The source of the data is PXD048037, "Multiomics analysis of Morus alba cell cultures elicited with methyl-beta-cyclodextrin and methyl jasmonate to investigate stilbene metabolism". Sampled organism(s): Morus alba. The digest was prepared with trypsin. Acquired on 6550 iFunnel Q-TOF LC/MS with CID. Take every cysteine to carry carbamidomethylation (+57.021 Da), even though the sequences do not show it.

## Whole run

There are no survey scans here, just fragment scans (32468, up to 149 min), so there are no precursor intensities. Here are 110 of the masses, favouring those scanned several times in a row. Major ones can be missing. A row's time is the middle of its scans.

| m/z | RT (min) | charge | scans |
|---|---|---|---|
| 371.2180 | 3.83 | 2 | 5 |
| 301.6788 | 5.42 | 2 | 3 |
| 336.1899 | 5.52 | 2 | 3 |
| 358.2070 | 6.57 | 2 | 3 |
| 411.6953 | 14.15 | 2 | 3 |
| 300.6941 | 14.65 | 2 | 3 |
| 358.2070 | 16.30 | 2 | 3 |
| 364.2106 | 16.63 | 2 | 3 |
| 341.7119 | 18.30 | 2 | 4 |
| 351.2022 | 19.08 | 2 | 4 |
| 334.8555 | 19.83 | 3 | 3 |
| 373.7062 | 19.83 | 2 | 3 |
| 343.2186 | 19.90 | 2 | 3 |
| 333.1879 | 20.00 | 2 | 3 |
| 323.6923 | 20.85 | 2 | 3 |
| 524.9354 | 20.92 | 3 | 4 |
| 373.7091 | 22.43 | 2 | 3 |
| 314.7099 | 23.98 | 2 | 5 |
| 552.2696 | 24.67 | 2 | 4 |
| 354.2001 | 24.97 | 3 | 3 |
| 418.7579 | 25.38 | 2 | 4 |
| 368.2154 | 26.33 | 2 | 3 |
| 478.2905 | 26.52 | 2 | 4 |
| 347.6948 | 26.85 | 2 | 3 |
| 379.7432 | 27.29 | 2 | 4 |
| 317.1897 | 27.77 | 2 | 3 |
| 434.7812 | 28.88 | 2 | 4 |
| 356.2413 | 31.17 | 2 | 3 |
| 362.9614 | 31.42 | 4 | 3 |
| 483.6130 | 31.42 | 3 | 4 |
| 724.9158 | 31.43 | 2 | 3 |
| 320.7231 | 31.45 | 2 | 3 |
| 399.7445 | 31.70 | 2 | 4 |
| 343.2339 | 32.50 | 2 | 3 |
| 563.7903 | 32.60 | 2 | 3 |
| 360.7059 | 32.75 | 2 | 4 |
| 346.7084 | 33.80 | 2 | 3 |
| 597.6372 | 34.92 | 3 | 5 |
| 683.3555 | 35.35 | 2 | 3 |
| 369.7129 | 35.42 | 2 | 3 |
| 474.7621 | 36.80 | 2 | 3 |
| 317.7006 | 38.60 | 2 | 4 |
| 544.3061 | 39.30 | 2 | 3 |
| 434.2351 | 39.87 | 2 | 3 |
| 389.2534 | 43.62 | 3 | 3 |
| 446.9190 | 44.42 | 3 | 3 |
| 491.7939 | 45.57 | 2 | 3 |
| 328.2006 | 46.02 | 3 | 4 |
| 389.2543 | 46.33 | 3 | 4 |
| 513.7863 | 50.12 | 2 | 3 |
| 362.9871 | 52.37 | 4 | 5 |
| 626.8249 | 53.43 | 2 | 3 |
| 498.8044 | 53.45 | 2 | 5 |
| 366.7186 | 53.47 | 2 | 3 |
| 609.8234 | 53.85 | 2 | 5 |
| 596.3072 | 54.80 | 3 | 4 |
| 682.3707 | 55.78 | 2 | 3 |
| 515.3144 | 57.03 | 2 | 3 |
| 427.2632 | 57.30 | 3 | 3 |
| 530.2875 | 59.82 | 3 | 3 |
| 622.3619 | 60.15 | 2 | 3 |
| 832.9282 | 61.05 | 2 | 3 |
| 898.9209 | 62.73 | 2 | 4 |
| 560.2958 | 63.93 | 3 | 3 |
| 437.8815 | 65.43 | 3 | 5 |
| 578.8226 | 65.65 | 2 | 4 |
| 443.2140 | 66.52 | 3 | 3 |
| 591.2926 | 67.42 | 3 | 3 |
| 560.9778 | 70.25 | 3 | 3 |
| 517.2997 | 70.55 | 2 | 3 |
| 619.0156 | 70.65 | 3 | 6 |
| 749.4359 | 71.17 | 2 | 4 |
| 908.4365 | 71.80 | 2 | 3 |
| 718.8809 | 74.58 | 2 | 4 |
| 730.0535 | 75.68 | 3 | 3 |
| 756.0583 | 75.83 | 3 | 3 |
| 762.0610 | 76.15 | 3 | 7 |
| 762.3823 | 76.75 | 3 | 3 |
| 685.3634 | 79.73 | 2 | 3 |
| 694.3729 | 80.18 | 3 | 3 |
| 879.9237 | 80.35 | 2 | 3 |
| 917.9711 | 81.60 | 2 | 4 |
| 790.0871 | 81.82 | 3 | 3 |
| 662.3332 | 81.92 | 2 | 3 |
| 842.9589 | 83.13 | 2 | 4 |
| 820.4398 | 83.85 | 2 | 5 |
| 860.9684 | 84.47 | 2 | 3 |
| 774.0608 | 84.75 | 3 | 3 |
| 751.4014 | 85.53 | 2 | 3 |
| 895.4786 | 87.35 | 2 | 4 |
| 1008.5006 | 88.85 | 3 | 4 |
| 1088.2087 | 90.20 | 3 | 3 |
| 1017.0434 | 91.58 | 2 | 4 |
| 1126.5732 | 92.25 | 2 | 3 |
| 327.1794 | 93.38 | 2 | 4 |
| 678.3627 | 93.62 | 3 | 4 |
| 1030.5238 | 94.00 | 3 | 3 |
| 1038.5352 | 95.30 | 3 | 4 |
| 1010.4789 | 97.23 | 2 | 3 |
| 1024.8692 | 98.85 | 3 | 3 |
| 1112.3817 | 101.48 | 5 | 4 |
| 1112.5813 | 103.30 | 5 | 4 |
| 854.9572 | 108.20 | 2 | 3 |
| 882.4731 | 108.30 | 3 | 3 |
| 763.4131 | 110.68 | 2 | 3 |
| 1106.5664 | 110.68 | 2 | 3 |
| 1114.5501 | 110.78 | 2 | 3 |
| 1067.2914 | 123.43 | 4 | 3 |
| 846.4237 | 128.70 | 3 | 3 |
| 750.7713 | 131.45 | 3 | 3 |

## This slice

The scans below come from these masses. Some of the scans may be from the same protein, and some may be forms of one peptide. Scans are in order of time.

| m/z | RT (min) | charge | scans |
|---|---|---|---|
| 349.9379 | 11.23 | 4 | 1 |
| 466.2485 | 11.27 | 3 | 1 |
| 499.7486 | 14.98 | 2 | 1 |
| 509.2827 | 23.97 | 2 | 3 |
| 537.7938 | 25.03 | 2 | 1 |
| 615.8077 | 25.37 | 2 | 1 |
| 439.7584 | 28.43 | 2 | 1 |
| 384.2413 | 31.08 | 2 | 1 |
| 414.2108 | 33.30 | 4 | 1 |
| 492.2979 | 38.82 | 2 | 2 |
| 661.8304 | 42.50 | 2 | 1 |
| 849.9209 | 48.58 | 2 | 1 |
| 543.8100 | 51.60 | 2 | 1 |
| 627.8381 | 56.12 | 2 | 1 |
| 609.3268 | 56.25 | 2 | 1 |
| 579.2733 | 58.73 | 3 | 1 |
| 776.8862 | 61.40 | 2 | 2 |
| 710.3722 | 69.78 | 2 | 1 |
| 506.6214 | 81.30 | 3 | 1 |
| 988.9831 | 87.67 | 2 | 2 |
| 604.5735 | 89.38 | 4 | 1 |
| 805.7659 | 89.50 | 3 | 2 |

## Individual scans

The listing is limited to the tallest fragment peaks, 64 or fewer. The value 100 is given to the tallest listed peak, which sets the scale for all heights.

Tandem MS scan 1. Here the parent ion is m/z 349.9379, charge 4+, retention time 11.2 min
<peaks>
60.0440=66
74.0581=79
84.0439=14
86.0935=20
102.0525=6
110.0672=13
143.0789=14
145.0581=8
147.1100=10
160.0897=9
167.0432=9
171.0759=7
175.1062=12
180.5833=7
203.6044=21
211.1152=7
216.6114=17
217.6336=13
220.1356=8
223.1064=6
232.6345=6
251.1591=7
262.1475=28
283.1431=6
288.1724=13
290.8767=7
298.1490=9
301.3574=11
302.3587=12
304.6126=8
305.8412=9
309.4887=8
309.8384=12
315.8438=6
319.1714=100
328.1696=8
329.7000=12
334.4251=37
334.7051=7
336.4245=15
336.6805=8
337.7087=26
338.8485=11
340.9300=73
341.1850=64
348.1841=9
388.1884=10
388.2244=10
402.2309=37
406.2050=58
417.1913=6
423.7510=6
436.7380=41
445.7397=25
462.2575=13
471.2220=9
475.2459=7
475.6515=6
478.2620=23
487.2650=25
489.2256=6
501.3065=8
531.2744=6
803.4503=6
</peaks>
What each peak is: 262.1475 y2 +SR | 319.1714 y3 +G | 160.0897 y3++ | 406.2050 y4 +S | 203.6044 y4++ | 462.2575 b4 | 288.1724 b5++ +L | 337.7087 b6++ +V | 803.4503 b7 +E | 402.2309 b7++ | 445.7397 b8++ +S | 388.1884 y4-H2O | 211.1152 b2-NH3 | 436.7380 b8-H2O++ | 487.2650 b9-H2O++ | 531.2744 b10-NH3++ | 60.0440 immonium S | 84.0439 immonium E-H2O | 86.0935 immonium L/I
Assignment: ARPHLVESTSGSR
Conf.: 99%

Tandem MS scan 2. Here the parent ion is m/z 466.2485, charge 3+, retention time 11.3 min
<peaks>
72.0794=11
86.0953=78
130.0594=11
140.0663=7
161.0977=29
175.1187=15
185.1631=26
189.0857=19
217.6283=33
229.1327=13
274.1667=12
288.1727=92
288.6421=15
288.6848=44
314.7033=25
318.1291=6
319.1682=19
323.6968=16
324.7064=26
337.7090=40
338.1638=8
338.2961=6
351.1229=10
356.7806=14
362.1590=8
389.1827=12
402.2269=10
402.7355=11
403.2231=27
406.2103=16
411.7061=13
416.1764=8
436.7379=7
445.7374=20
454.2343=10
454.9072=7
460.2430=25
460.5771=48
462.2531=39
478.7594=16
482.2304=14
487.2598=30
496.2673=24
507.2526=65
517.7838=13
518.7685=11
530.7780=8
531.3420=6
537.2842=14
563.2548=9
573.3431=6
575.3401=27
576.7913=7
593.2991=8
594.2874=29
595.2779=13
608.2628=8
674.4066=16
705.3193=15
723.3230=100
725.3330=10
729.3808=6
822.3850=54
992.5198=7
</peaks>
Same neutral mass as scan 1, in a different charge state and at about the same time. Recurring here: that scan's b4, b5++, b6++, b7++, b8++, y3 and y4.
What each peak is: 175.1187 y1 +R | 319.1682 y3 +GS | 406.2103 y4 +S | 507.2526 y5 +T | 594.2874 y6 +S | 723.3230 y7 +E | 822.3850 y8 +V | 411.7061 y8++ | 462.2531 b4 | 575.3401 b5 +L | 288.1727 b5++ | 674.4066 b6 +V | 337.7090 b6++ | 402.2269 b7++ +E | 445.7374 b8++ +S | 496.2673 b9++ +T | 389.1827 y4-NH3 | 288.6421 y6-H2O++ | 705.3193 y7-H2O | 576.7913 y11-NH3++ | 436.7379 b8-H2O++ | 487.2598 b9-H2O++ | 530.7780 b10-H2O++ | 460.2430 parent-H2O+++ | 460.5771 parent-NH3+++ | 189.0857 internal-ST | 318.1291 internal-EST | 72.0794 immonium V | 86.0953 immonium L/I
Assignment: ARPHLVESTSGSR
Conf.: 99%

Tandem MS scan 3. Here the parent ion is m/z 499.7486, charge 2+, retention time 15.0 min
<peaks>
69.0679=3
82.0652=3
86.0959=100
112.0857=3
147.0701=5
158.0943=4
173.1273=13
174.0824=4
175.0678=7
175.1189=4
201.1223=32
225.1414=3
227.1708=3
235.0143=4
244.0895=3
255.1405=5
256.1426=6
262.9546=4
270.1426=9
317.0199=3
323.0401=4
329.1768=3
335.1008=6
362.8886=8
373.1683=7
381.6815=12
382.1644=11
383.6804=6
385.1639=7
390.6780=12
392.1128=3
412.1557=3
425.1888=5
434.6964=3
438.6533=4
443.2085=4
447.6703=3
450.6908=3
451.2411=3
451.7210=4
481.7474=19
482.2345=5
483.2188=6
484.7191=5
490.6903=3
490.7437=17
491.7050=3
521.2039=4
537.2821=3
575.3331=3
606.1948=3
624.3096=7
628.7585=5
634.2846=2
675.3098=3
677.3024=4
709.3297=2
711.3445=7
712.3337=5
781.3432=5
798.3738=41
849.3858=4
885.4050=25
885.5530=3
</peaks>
What each peak is: 175.1189 y1 +R | 537.2821 y4 +NTF | 624.3096 y5 +S | 711.3445 y6 +S | 798.3738 y7 +S | 885.4050 y8 +S | 443.2085 y8++ | 201.1223 b2 +IS | 677.3024 b7 | 158.0943 y1-NH3 | 781.3432 y7-NH3 | 390.6780 y7-H2O++ | 434.6964 y8-NH3++ | 270.1426 b3-H2O | 173.1273 a2 | 490.7437 parent-H2O++ | 86.0959 immonium L/I | 112.0857 immonium R-NH3
Assignment: ISSSSNTFR
Conf.: 99%

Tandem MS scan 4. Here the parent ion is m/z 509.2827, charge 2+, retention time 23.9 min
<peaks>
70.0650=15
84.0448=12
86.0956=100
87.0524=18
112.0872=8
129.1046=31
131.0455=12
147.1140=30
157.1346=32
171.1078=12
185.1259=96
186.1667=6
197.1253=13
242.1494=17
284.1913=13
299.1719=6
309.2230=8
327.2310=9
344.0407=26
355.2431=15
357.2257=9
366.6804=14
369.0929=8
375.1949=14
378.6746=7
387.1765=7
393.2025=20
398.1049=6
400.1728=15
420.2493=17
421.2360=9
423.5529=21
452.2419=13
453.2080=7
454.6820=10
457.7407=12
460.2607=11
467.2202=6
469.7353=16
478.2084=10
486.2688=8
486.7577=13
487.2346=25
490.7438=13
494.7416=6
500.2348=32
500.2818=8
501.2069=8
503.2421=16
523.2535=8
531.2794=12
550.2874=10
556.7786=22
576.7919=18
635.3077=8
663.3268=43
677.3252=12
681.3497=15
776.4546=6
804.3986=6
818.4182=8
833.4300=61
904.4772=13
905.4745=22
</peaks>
What each peak is: 147.1140 y1 +K | 420.2493 y4 +TTA | 663.3268 y6 +NE | 833.4300 y8 +GI | 904.4772 y9 +A | 185.1259 b2 +LA | 242.1494 b3 +G | 531.2794 y5-H2O | 452.2419 b5-NH3 | 681.3497 b7-H2O | 157.1346 a2 | 500.2818 parent-H2O++ | 84.0448 immonium E-H2O | 86.0956 immonium L/I
Assignment: LAGINETTAK
Conf.: 99%

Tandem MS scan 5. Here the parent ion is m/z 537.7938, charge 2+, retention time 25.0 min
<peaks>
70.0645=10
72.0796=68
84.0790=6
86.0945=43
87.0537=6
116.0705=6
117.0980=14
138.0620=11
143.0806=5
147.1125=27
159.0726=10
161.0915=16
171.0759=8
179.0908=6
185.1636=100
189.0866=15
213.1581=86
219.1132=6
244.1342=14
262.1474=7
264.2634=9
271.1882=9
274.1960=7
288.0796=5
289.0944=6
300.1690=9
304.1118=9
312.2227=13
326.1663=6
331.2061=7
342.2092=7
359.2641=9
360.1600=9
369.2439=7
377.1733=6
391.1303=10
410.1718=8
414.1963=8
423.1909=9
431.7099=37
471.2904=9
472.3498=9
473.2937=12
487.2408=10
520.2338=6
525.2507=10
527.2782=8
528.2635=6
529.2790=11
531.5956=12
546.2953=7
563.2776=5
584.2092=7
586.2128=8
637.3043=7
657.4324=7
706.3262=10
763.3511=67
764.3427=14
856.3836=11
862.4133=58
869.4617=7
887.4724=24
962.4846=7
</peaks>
What each peak is: 331.2061 y3 +GVR | 546.2953 y5 +QS | 706.3262 y6 +C | 763.3511 y7 +G | 862.4133 y8 +V | 431.7099 y8++ | 213.1581 b2 +LV | 312.2227 b3 +V | 369.2439 b4 +G | 529.2790 b5 +C | 185.1636 a2 | 289.0944 internal-CQ | 72.0796 immonium V | 86.0945 immonium L/I
Assignment: LVVGCQSGVR
Conf.: 98%

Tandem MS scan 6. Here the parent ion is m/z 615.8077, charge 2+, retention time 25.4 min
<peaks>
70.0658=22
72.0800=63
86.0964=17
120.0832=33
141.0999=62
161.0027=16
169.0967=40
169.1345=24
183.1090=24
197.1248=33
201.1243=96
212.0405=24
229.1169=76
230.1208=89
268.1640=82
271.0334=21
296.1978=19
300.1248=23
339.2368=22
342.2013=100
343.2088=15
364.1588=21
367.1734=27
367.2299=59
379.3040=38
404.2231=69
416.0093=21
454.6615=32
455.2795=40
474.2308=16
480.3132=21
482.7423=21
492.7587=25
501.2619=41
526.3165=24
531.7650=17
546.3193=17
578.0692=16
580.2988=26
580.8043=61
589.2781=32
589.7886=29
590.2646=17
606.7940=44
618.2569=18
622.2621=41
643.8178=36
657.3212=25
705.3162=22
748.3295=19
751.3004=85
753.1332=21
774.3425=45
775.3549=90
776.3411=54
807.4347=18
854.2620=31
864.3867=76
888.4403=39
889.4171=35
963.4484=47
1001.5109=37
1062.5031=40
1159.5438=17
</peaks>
What each peak is: 364.1588 y3 +GCK | 622.2621 y6 +SGN | 751.3004 y7 +E | 864.3867 y8 +L | 963.4484 y9 +V | 531.7650 y10++ +V | 580.2988 y11++ +P | 169.0967 b2 +AP | 268.1640 b3 +V | 367.2299 b4 +V | 480.3132 b5 +L | 141.0999 a2 | 339.2368 a4 | 606.7940 parent-H2O++ | 296.1978 internal-PVV | 342.2013 internal-VLE | 70.0658 immonium P | 72.0800 immonium V | 86.0964 immonium L/I
Assignment: APVVLESGNGCK
Conf.: 90%

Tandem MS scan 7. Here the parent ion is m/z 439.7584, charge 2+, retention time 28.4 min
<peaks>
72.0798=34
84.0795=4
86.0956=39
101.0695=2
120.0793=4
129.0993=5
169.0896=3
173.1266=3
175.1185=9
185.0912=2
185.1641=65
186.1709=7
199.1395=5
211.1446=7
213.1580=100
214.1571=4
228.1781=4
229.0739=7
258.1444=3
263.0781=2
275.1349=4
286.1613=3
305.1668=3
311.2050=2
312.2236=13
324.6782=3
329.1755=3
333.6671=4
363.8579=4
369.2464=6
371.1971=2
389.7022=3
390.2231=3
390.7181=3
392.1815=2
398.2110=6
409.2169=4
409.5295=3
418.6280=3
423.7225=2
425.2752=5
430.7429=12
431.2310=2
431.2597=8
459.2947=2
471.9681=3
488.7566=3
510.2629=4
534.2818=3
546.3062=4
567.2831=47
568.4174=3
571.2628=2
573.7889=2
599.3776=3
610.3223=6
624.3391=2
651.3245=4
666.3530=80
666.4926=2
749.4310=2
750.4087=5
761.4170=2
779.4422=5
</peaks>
What each peak is: 175.1185 y1 +R | 409.2169 y3 +YA | 510.2629 y4 +T | 567.2831 y5 +G | 666.3530 y6 +V | 779.4422 y7 +L | 390.2231 y7++ | 213.1580 b2 +VL | 312.2236 b3 +V | 369.2464 b4 +G | 324.6782 y6-H2O++ | 761.4170 y7-H2O | 185.1641 a2 | 258.1444 internal-VGT | 72.0798 immonium V | 86.0956 immonium L/I
Assignment: VLVGTYAR
Conf.: 99%

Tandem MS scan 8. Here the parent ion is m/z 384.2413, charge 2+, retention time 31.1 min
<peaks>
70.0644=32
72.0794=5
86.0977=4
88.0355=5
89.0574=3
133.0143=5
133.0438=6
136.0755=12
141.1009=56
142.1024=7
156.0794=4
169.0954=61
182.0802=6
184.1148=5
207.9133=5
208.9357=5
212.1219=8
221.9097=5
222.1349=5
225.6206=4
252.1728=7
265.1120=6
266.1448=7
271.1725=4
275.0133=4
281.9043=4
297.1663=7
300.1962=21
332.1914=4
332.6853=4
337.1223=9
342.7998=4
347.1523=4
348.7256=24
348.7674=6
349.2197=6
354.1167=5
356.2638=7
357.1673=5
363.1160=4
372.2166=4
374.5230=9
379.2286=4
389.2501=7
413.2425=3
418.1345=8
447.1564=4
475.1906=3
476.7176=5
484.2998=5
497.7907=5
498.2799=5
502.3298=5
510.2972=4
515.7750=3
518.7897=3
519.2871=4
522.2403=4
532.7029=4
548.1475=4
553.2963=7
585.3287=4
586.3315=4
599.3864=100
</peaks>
What each peak is: -
Assignment: not identified

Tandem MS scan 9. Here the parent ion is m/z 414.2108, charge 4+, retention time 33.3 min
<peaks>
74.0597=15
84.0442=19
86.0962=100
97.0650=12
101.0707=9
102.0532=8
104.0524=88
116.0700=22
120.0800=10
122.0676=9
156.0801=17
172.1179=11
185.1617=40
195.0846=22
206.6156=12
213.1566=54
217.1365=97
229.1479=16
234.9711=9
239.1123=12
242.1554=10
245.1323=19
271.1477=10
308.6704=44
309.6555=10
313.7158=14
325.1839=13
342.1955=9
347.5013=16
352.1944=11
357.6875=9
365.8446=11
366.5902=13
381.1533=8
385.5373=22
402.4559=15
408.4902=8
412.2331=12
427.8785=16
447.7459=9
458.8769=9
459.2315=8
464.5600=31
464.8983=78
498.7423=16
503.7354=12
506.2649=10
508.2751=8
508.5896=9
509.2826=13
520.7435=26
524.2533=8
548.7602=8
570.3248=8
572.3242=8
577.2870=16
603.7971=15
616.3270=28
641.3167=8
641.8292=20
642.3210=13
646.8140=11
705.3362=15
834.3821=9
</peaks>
What each peak is: -
Assignment: not identified

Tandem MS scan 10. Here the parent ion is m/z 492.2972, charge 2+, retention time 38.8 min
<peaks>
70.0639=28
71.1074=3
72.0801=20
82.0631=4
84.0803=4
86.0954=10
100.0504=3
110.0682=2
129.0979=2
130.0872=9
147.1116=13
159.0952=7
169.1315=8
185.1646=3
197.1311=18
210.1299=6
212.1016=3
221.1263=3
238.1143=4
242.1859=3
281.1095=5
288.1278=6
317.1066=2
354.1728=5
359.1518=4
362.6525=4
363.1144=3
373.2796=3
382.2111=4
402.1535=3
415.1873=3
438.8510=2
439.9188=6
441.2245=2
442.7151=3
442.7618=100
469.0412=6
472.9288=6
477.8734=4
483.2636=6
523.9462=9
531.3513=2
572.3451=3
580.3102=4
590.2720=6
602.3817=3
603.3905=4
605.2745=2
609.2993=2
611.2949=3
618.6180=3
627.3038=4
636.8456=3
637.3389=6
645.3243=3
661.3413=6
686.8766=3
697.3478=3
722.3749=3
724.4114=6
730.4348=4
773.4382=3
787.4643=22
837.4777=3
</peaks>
What each peak is: 147.1116 y1 +K | 373.2796 y3 +LI | 531.3513 y5 +SA | 602.3817 y6 +A | 730.4348 y8 +GA | 787.4643 y9 +G | 442.7618 y10++ +P | 197.1311 b2 +VP | 382.2111 b5 +GGA | 724.4114 b9 | 837.4777 b10 +I | 130.0872 y1-NH3 | 242.1859 y2-H2O | 169.1315 a2 | 212.1016 internal-PGG | 354.1728 internal-PGGAA | 70.0639 immonium P | 72.0801 immonium V | 84.0803 immonium K-NH3 | 86.0954 immonium L/I
Assignment: VPGGAASALIK
Conf.: 99%

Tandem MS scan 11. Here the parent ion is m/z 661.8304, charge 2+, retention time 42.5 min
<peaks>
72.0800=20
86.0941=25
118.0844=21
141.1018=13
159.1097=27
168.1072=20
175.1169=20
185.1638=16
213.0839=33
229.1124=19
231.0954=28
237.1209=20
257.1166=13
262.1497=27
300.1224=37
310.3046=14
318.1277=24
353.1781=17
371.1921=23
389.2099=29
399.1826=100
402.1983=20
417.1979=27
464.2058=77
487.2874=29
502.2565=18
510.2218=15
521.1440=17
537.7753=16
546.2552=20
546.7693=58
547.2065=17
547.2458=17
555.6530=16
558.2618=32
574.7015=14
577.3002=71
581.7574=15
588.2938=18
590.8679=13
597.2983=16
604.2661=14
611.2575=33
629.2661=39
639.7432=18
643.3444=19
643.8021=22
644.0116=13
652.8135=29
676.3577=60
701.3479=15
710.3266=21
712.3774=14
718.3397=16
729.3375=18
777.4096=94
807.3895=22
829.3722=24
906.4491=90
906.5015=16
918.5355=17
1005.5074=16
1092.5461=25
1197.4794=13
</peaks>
What each peak is: 175.1169 y1 +R | 262.1497 y2 +S | 464.2058 y4 +DS | 577.3002 y5 +L | 676.3577 y6 +V | 777.4096 y7 +T | 389.2099 y7++ | 906.4491 y8 +E | 1005.5074 y9 +V | 1092.5461 y10 +S | 546.7693 y10++ | 597.2983 y11++ +T | 231.0954 b2 +ET | 318.1277 b3 +S | 417.1979 b4 +V | 537.7753 y10-H2O++ | 588.2938 y11-H2O++ | 213.0839 b2-H2O | 300.1224 b3-H2O | 399.1826 b4-H2O | 629.2661 b6-H2O | 652.8135 parent-H2O++ | 72.0800 immonium V | 86.0941 immonium L/I
Assignment: ETSVETVLDSSR
Conf.: 90%

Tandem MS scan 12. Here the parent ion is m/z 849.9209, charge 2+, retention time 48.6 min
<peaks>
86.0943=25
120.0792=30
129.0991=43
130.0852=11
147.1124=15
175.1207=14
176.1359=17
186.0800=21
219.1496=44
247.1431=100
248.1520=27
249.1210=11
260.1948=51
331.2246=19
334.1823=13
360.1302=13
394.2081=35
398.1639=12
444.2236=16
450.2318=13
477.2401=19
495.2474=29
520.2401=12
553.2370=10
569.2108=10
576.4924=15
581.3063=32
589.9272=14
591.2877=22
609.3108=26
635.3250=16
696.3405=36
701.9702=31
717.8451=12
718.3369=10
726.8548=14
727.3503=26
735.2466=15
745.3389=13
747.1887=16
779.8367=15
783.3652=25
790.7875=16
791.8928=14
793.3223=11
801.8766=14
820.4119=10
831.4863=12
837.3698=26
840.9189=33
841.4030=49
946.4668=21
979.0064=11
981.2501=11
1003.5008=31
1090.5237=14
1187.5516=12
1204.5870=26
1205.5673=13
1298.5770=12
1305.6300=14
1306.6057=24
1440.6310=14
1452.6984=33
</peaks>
What each peak is: 147.1124 y1 +K | 260.1948 y2 +I | 946.4668 y9 | 1003.5008 y10 +G | 1090.5237 y11 +S | 1204.5870 y12 +N | 1305.6300 y13 +T | 1452.6984 y14 +F | 726.8548 y14++ | 247.1431 b2 +VF | 394.2081 b3 +F | 609.3108 b5 +TN | 696.3405 b6 +S | 130.0852 y1-NH3 | 1187.5516 y12-NH3 | 717.8451 y14-H2O++ | 718.3369 y14-NH3++ | 591.2877 b5-H2O | 837.3698 b8-NH3 | 219.1496 a2 | 581.3063 a5 | 840.9189 parent-H2O++ | 841.4030 parent-NH3++ | 249.1210 internal-FT | 86.0943 immonium L/I | 120.0792 immonium F
Assignment: VFFTNSGTEANEAAIK
Conf.: 99%

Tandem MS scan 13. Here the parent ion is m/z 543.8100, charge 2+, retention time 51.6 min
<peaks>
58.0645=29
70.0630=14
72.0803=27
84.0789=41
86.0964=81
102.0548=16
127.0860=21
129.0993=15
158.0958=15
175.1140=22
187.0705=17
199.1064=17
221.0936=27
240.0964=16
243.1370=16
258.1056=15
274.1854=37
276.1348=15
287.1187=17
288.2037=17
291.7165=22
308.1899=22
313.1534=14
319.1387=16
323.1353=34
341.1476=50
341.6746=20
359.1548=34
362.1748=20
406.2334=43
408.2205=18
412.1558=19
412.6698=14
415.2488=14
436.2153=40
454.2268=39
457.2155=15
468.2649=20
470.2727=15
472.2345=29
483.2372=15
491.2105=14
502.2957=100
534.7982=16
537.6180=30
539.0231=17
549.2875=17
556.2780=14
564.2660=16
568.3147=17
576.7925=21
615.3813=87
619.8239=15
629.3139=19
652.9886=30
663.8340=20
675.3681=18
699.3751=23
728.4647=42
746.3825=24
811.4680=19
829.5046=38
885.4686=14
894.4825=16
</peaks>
What each peak is: 274.1854 y2 +VR | 502.2957 y4 +EV | 615.3813 y5 +I | 308.1899 y5++ | 728.4647 y6 +L | 829.5046 y7 +T | 187.0705 b2 +EG | 258.1056 b3 +A | 359.1548 b4 +T | 472.2345 b5 +L | 470.2727 y9-H2O++ | 240.0964 b3-H2O | 341.1476 b4-H2O | 454.2268 b5-H2O | 894.4825 b9-H2O | 102.0548 a1 | 534.7982 parent-H2O++ | 72.0803 immonium V | 86.0964 immonium L/I
Assignment: EGATLIEVVR
Conf.: 99%

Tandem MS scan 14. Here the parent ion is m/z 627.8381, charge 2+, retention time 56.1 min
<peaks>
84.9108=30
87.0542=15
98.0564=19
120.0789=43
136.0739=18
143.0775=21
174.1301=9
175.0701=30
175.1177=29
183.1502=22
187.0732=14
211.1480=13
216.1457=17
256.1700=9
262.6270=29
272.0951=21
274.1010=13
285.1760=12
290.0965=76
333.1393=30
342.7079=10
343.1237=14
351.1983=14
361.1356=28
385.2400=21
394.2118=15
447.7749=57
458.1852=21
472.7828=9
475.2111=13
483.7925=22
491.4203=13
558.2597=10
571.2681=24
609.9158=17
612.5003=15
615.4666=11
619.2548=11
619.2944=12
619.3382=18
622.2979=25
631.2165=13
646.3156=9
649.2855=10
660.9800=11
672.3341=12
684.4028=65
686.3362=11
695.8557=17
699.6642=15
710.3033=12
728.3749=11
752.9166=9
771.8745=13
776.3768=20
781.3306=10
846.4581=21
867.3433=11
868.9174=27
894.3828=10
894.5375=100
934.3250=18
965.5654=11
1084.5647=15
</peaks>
What each peak is: 175.1177 y1 +R | 684.4028 y6 | 342.7079 y6++ | 894.5375 y8 +PL | 447.7749 y8++ | 965.5654 y9 +A | 175.0701 b2 +SS | 290.0965 b3 +D | 361.1356 b4 +A | 458.1852 b5 +P | 571.2681 b6 +L | 343.1237 b4-H2O | 333.1393 a4 | 274.1010 internal-SDA
Assignment: SSDAPLPEGLIR
Conf.: 99%

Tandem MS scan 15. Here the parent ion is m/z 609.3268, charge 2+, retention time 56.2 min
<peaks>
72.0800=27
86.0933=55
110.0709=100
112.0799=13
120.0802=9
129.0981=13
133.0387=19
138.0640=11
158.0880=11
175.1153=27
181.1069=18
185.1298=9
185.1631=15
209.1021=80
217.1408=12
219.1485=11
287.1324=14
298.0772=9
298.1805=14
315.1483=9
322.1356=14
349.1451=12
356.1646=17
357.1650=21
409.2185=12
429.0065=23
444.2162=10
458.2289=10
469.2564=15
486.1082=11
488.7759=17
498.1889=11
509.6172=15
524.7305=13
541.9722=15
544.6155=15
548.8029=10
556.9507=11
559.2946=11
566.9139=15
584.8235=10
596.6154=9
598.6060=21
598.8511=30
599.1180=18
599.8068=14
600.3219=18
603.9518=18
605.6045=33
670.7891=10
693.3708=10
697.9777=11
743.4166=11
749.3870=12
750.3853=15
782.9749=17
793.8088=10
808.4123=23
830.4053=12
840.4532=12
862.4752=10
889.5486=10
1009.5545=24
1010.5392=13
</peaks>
What each peak is: 749.3870 y7 | 862.4752 y8 +I | 1009.5545 y9 +F | 209.1021 b2 +HA | 469.2564 b4 +FI | 287.1324 y2-NH3 | 181.1069 a2 | 600.3219 parent-H2O++ | 110.0709 immonium H | 120.0802 immonium F
Assignment: HAFIGLGFAER
Conf.: 90%

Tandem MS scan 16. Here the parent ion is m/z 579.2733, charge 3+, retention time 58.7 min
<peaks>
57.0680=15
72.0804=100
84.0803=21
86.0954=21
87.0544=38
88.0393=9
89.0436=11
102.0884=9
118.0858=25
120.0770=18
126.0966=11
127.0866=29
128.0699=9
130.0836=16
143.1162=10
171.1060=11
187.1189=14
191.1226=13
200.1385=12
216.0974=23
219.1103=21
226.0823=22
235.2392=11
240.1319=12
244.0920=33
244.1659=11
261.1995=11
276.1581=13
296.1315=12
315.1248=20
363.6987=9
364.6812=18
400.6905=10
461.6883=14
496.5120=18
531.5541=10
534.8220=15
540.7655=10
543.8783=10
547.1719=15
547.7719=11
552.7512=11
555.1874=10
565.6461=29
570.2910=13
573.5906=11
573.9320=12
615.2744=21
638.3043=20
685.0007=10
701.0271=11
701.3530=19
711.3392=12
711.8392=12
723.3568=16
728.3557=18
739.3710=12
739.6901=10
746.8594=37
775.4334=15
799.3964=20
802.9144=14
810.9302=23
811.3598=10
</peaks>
What each peak is: 276.1581 y2 +EK | 615.2744 y5 +SDH | 728.3557 y6 +L | 364.6812 y6++ | 799.3964 y7 +A | 711.3392 y12++ | 746.8594 y13++ +A | 244.0920 b2 +NE | 315.1248 b3 +A | 226.0823 b2-H2O | 87.0544 a1 | 216.0974 a2 | 573.5906 parent-NH3+++ | 72.0804 immonium V | 84.0803 immonium K-NH3 | 86.0954 immonium L/I | 88.0393 immonium D | 711.8392 y12++ 13C
Assignment: NEAFDFNVALSDHEK
Conf.: 90%

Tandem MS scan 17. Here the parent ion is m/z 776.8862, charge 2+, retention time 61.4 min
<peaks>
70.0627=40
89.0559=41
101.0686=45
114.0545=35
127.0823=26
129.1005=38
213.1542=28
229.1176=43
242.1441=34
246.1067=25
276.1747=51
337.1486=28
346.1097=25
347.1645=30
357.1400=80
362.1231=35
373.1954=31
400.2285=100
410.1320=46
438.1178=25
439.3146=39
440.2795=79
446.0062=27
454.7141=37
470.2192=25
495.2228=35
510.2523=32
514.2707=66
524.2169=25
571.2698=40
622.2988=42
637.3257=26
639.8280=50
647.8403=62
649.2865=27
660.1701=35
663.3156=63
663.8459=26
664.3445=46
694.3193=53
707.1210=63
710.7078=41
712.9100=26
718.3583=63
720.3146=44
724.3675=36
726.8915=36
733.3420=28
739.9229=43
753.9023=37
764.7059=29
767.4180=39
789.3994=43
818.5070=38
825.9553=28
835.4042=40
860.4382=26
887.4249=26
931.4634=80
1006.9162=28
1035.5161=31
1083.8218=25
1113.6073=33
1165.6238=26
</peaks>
What each peak is: 400.2285 y3 +PQR | 514.2707 y4 +N | 718.3583 y6 +GF | 789.3994 y7 +A | 860.4382 y8 +A | 931.4634 y9 +A | 229.1176 b2 +LD | 622.2988 b5 +MYV | 835.4042 b8 +AAA | 70.0627 immonium P
Assignment: LDMYVAAAGFNPQR
Conf.: 99%

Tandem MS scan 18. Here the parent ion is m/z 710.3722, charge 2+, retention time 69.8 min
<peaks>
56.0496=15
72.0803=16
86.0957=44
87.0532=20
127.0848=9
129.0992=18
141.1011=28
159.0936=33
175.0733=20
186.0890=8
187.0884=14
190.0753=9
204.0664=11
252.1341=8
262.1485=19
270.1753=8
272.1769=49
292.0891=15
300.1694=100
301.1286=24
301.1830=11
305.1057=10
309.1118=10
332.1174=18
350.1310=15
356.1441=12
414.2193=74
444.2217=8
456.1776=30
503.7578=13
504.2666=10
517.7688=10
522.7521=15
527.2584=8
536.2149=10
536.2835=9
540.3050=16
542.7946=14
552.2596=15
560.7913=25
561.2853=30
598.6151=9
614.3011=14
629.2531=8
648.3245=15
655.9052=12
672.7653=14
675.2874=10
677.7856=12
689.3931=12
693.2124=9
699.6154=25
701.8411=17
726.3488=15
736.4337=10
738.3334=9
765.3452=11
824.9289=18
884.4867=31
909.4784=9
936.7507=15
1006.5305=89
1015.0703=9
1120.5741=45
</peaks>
What each peak is: 262.1485 y2 +SR | 909.4784 y8 | 1006.5305 y9 +P | 1120.5741 y10 +N | 560.7913 y10++ | 300.1694 b2 +IW | 272.1769 a2 | 175.0733 internal-SS | 301.1286 internal-WN | 72.0803 immonium V | 86.0957 immonium L/I | 159.0936 immonium W
Assignment: IWNPNFLSSVSR
Conf.: 90%

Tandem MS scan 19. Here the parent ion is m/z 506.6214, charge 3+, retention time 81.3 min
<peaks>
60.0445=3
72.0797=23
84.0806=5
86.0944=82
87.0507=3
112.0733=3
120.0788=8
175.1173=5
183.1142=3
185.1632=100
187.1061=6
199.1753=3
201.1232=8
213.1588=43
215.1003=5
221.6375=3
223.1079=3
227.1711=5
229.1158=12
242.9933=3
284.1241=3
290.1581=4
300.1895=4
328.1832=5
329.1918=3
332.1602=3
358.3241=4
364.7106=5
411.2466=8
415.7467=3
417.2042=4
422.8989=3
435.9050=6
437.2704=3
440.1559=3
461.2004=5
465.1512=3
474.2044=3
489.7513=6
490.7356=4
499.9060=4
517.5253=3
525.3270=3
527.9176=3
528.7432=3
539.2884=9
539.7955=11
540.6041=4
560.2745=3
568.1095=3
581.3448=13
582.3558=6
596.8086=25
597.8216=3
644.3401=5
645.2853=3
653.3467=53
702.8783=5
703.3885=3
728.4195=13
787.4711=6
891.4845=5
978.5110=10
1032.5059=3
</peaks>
What each peak is: 175.1173 y1 +R | 411.2466 y3 +HV | 581.3448 y5 +GL | 728.4195 y6 +F | 364.7106 y6++ | 891.4845 y7 +Y | 978.5110 y8 +S | 489.7513 y8++ | 539.2884 y9++ +V | 596.8086 y10++ +D | 653.3467 y11++ +I | 702.8783 y12++ +V | 213.1588 b2 +LV | 644.3401 y11-H2O++ | 185.1632 a2 | 187.1061 internal-VS | 201.1232 internal-ID-CO | 215.1003 internal-DV | 229.1158 internal-ID | 328.1832 internal-VID | 60.0445 immonium S | 72.0797 immonium V | 86.0944 immonium L/I | 120.0788 immonium F
Assignment: LVIDVSYFGLHVR
Conf.: 99%

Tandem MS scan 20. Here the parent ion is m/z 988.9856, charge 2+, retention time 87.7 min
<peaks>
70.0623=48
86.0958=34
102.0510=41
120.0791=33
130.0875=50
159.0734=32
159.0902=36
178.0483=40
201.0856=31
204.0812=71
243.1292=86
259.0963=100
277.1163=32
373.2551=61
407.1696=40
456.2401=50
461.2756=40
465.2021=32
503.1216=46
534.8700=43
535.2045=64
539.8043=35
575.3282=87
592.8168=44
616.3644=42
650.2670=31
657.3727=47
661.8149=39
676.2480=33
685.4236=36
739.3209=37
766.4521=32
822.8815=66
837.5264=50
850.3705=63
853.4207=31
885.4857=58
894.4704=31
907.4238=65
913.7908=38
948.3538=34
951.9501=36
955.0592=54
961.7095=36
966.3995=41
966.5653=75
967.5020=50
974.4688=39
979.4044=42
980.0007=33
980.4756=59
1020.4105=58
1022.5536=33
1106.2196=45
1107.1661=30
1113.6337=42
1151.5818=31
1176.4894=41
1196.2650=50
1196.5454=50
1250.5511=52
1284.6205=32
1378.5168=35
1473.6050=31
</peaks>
What each peak is: 373.2551 y3 +VVR | 837.5264 y7 | 966.5653 y8 +E | 1113.6337 y9 +F | 657.3727 y11++ +EA | 277.1163 b2 +[+42.0106]-SF | 535.2045 b4 +EE | 1378.5168 b11 | 1473.6050 b12-H2O | 980.4756 parent-NH3++ | 86.0958 immonium L/I | 120.0791 immonium F
Assignment: [+42.0106]-SFEEEEAFEHTLLVVR
Conf.: 99%

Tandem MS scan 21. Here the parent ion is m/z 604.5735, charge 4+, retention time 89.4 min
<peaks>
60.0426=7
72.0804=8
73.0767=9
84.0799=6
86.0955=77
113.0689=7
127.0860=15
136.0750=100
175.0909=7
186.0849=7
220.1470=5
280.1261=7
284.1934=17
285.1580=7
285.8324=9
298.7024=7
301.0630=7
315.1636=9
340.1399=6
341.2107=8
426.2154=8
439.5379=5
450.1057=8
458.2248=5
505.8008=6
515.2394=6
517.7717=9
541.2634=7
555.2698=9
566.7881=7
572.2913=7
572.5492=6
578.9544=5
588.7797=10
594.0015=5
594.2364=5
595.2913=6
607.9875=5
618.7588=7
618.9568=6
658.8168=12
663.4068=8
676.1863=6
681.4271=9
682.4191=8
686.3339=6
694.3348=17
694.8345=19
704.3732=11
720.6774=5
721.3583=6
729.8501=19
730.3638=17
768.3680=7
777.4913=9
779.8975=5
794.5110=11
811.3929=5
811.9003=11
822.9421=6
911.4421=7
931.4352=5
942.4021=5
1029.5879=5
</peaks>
What each peak is: 426.2154 y4 | 555.2698 y5 +E | 768.3680 y7 +NV | 931.4352 y8 +Y | 658.8168 y12++ | 694.3348 y13++ +A | 729.8501 y14++ +A | 811.3929 y15++ +Y | 541.2634 y15+++ | 578.9544 y16+++ +L | 284.1934 b3 +IGI | 681.4271 b8 | 794.5110 b9 +L | 721.3583 y14-NH3++ | 663.4068 b8-H2O | 186.0849 internal-AN | 315.1636 internal-NSL | 72.0804 immonium V | 86.0955 immonium L/I | 136.0750 immonium Y | 694.8345 y13++ 13C
Assignment: IGIIGGIGLYAAANSLYNVEGGHR
Conf.: 90%

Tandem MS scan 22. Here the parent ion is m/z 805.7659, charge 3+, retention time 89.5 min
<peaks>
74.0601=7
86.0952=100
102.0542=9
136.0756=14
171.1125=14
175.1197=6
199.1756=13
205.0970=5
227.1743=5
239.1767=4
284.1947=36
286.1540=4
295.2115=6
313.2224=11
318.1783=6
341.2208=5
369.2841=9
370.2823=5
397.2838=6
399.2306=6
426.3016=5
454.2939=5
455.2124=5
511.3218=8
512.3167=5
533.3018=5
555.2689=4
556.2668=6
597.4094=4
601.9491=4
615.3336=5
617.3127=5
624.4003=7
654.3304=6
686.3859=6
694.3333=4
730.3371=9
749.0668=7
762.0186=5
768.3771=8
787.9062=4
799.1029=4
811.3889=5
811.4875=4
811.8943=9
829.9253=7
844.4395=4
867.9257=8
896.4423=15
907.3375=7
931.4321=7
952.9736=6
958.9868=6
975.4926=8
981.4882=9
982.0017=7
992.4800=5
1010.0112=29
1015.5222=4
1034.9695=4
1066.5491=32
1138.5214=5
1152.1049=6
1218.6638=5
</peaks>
The same neutral mass as scan 21, in a different charge state and at about the same time. The peaks in common include scan 21's b3, y5, y7, y8, y13++ and y15++.
What each peak is: 175.1197 y1 +R | 555.2689 y5 | 654.3304 y6 +V | 768.3771 y7 +N | 931.4321 y8 +Y | 694.3333 y13++ | 811.3889 y15++ +YA | 867.9257 y16++ +L | 896.4423 y17++ +G | 952.9736 y18++ +I | 981.4882 y19++ +G | 1010.0112 y20++ +G | 1066.5491 y21++ +I | 171.1125 b2 +IG | 284.1947 b3 +I | 397.2838 b4 +I | 454.2939 b5 +G | 511.3218 b6 +G | 624.4003 b7 +I | 205.0970 y4-NH3++ | 369.2841 a4 | 227.1743 internal-II | 86.0952 immonium L/I | 102.0542 immonium E | 136.0756 immonium Y | 811.8943 y15++ 13C
Assignment: IGIIGGIGLYAAANSLYNVEGGHR
Conf.: 99%

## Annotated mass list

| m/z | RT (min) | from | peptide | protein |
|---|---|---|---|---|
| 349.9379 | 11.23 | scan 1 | ARPHLVESTSGSR | Prohibitin (W9R5K3) |
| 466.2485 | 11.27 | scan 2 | ARPHLVESTSGSR | Prohibitin (W9R5K3) |
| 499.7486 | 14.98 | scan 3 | ISSSSNTFR | Putative S-adenosylmethionine-dependent methyltransferase (W9QWN6) |
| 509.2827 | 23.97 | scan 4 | LAGINETTAK | Malic enzyme (W9SLQ6) |
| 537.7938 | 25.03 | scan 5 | LVVGCQSGVR | Rhodanese domain-containing protein (W9SMZ2) |
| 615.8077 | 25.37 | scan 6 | APVVLESGNGCK | acetylornithine transaminase (W9R2Z0) |
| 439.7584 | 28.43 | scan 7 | VLVGTYAR | acetylornithine transaminase (W9R2Z0) |
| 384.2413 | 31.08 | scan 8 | unknown | - |
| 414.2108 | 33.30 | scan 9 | unknown | - |
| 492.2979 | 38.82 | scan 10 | VPGGAASALIK | Prohibitin (W9R5K3) |
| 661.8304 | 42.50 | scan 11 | ETSVETVLDSSR | NECAP PHear domain-containing protein (W9RFB8) |
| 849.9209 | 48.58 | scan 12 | VFFTNSGTEANEAAIK | acetylornithine transaminase (W9R2Z0) |
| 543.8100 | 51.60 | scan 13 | EGATLIEVVR | Malic enzyme (W9SLQ6) |
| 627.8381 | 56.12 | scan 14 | SSDAPLPEGLIR | Ubiquitin-like modifier-activating enzyme 5 (W9RVL0) |
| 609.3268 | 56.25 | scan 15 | HAFIGLGFAER | NECAP PHear domain-containing protein (W9RFB8) |
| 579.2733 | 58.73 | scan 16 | NEAFDFNVALSDHEK | NECAP PHear domain-containing protein (W9RFB8) |
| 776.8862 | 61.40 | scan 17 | LDMYVAAAGFNPQR | Malic enzyme (W9SLQ6) |
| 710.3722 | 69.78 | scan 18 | IWNPNFLSSVSR | acetylornithine transaminase (W9R2Z0) |
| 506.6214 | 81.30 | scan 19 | LVIDVSYFGLHVR | MD-2-related lipid-recognition domain-containing protein (W9S3M5) |
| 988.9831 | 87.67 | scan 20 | [+42.0106]-SFEEEEAFEHTLLVVR | NECAP PHear domain-containing protein (W9RFB8) |
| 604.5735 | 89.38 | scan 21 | IGIIGGIGLYAAANSLYNVEGGHR | Prohibitin (W9R5K3) |
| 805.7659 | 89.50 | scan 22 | IGIIGGIGLYAAANSLYNVEGGHR | Prohibitin (W9R5K3) |

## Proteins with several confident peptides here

- Scans 1, 2, 10, 21 and 22: 3 peptides of Prohibitin (L484_010535, W9R5K3, Morus notabilis). These scans cover residues 11-45 and 81-93 of its 288 residues.
- Scans 4, 13 and 17: 3 peptides of Malic enzyme (L484_006551, W9SLQ6, Morus notabilis). These scans cover residues 201-214, 349-358 and 396-405 of its 689 residues.
- Scans 6, 7, 12 and 18: 4 peptides of acetylornithine transaminase (L484_016256, W9R2Z0, Morus notabilis). These scans cover residues 73-92, 140-155 and 344-355 of its 448 residues.
- Scans 11, 15, 16 and 20: 4 peptides of NECAP PHear domain-containing protein (L484_005644, W9RFB8, Morus notabilis). These scans cover residues 2-17, 82-93 and 106-131 of its 277 residues.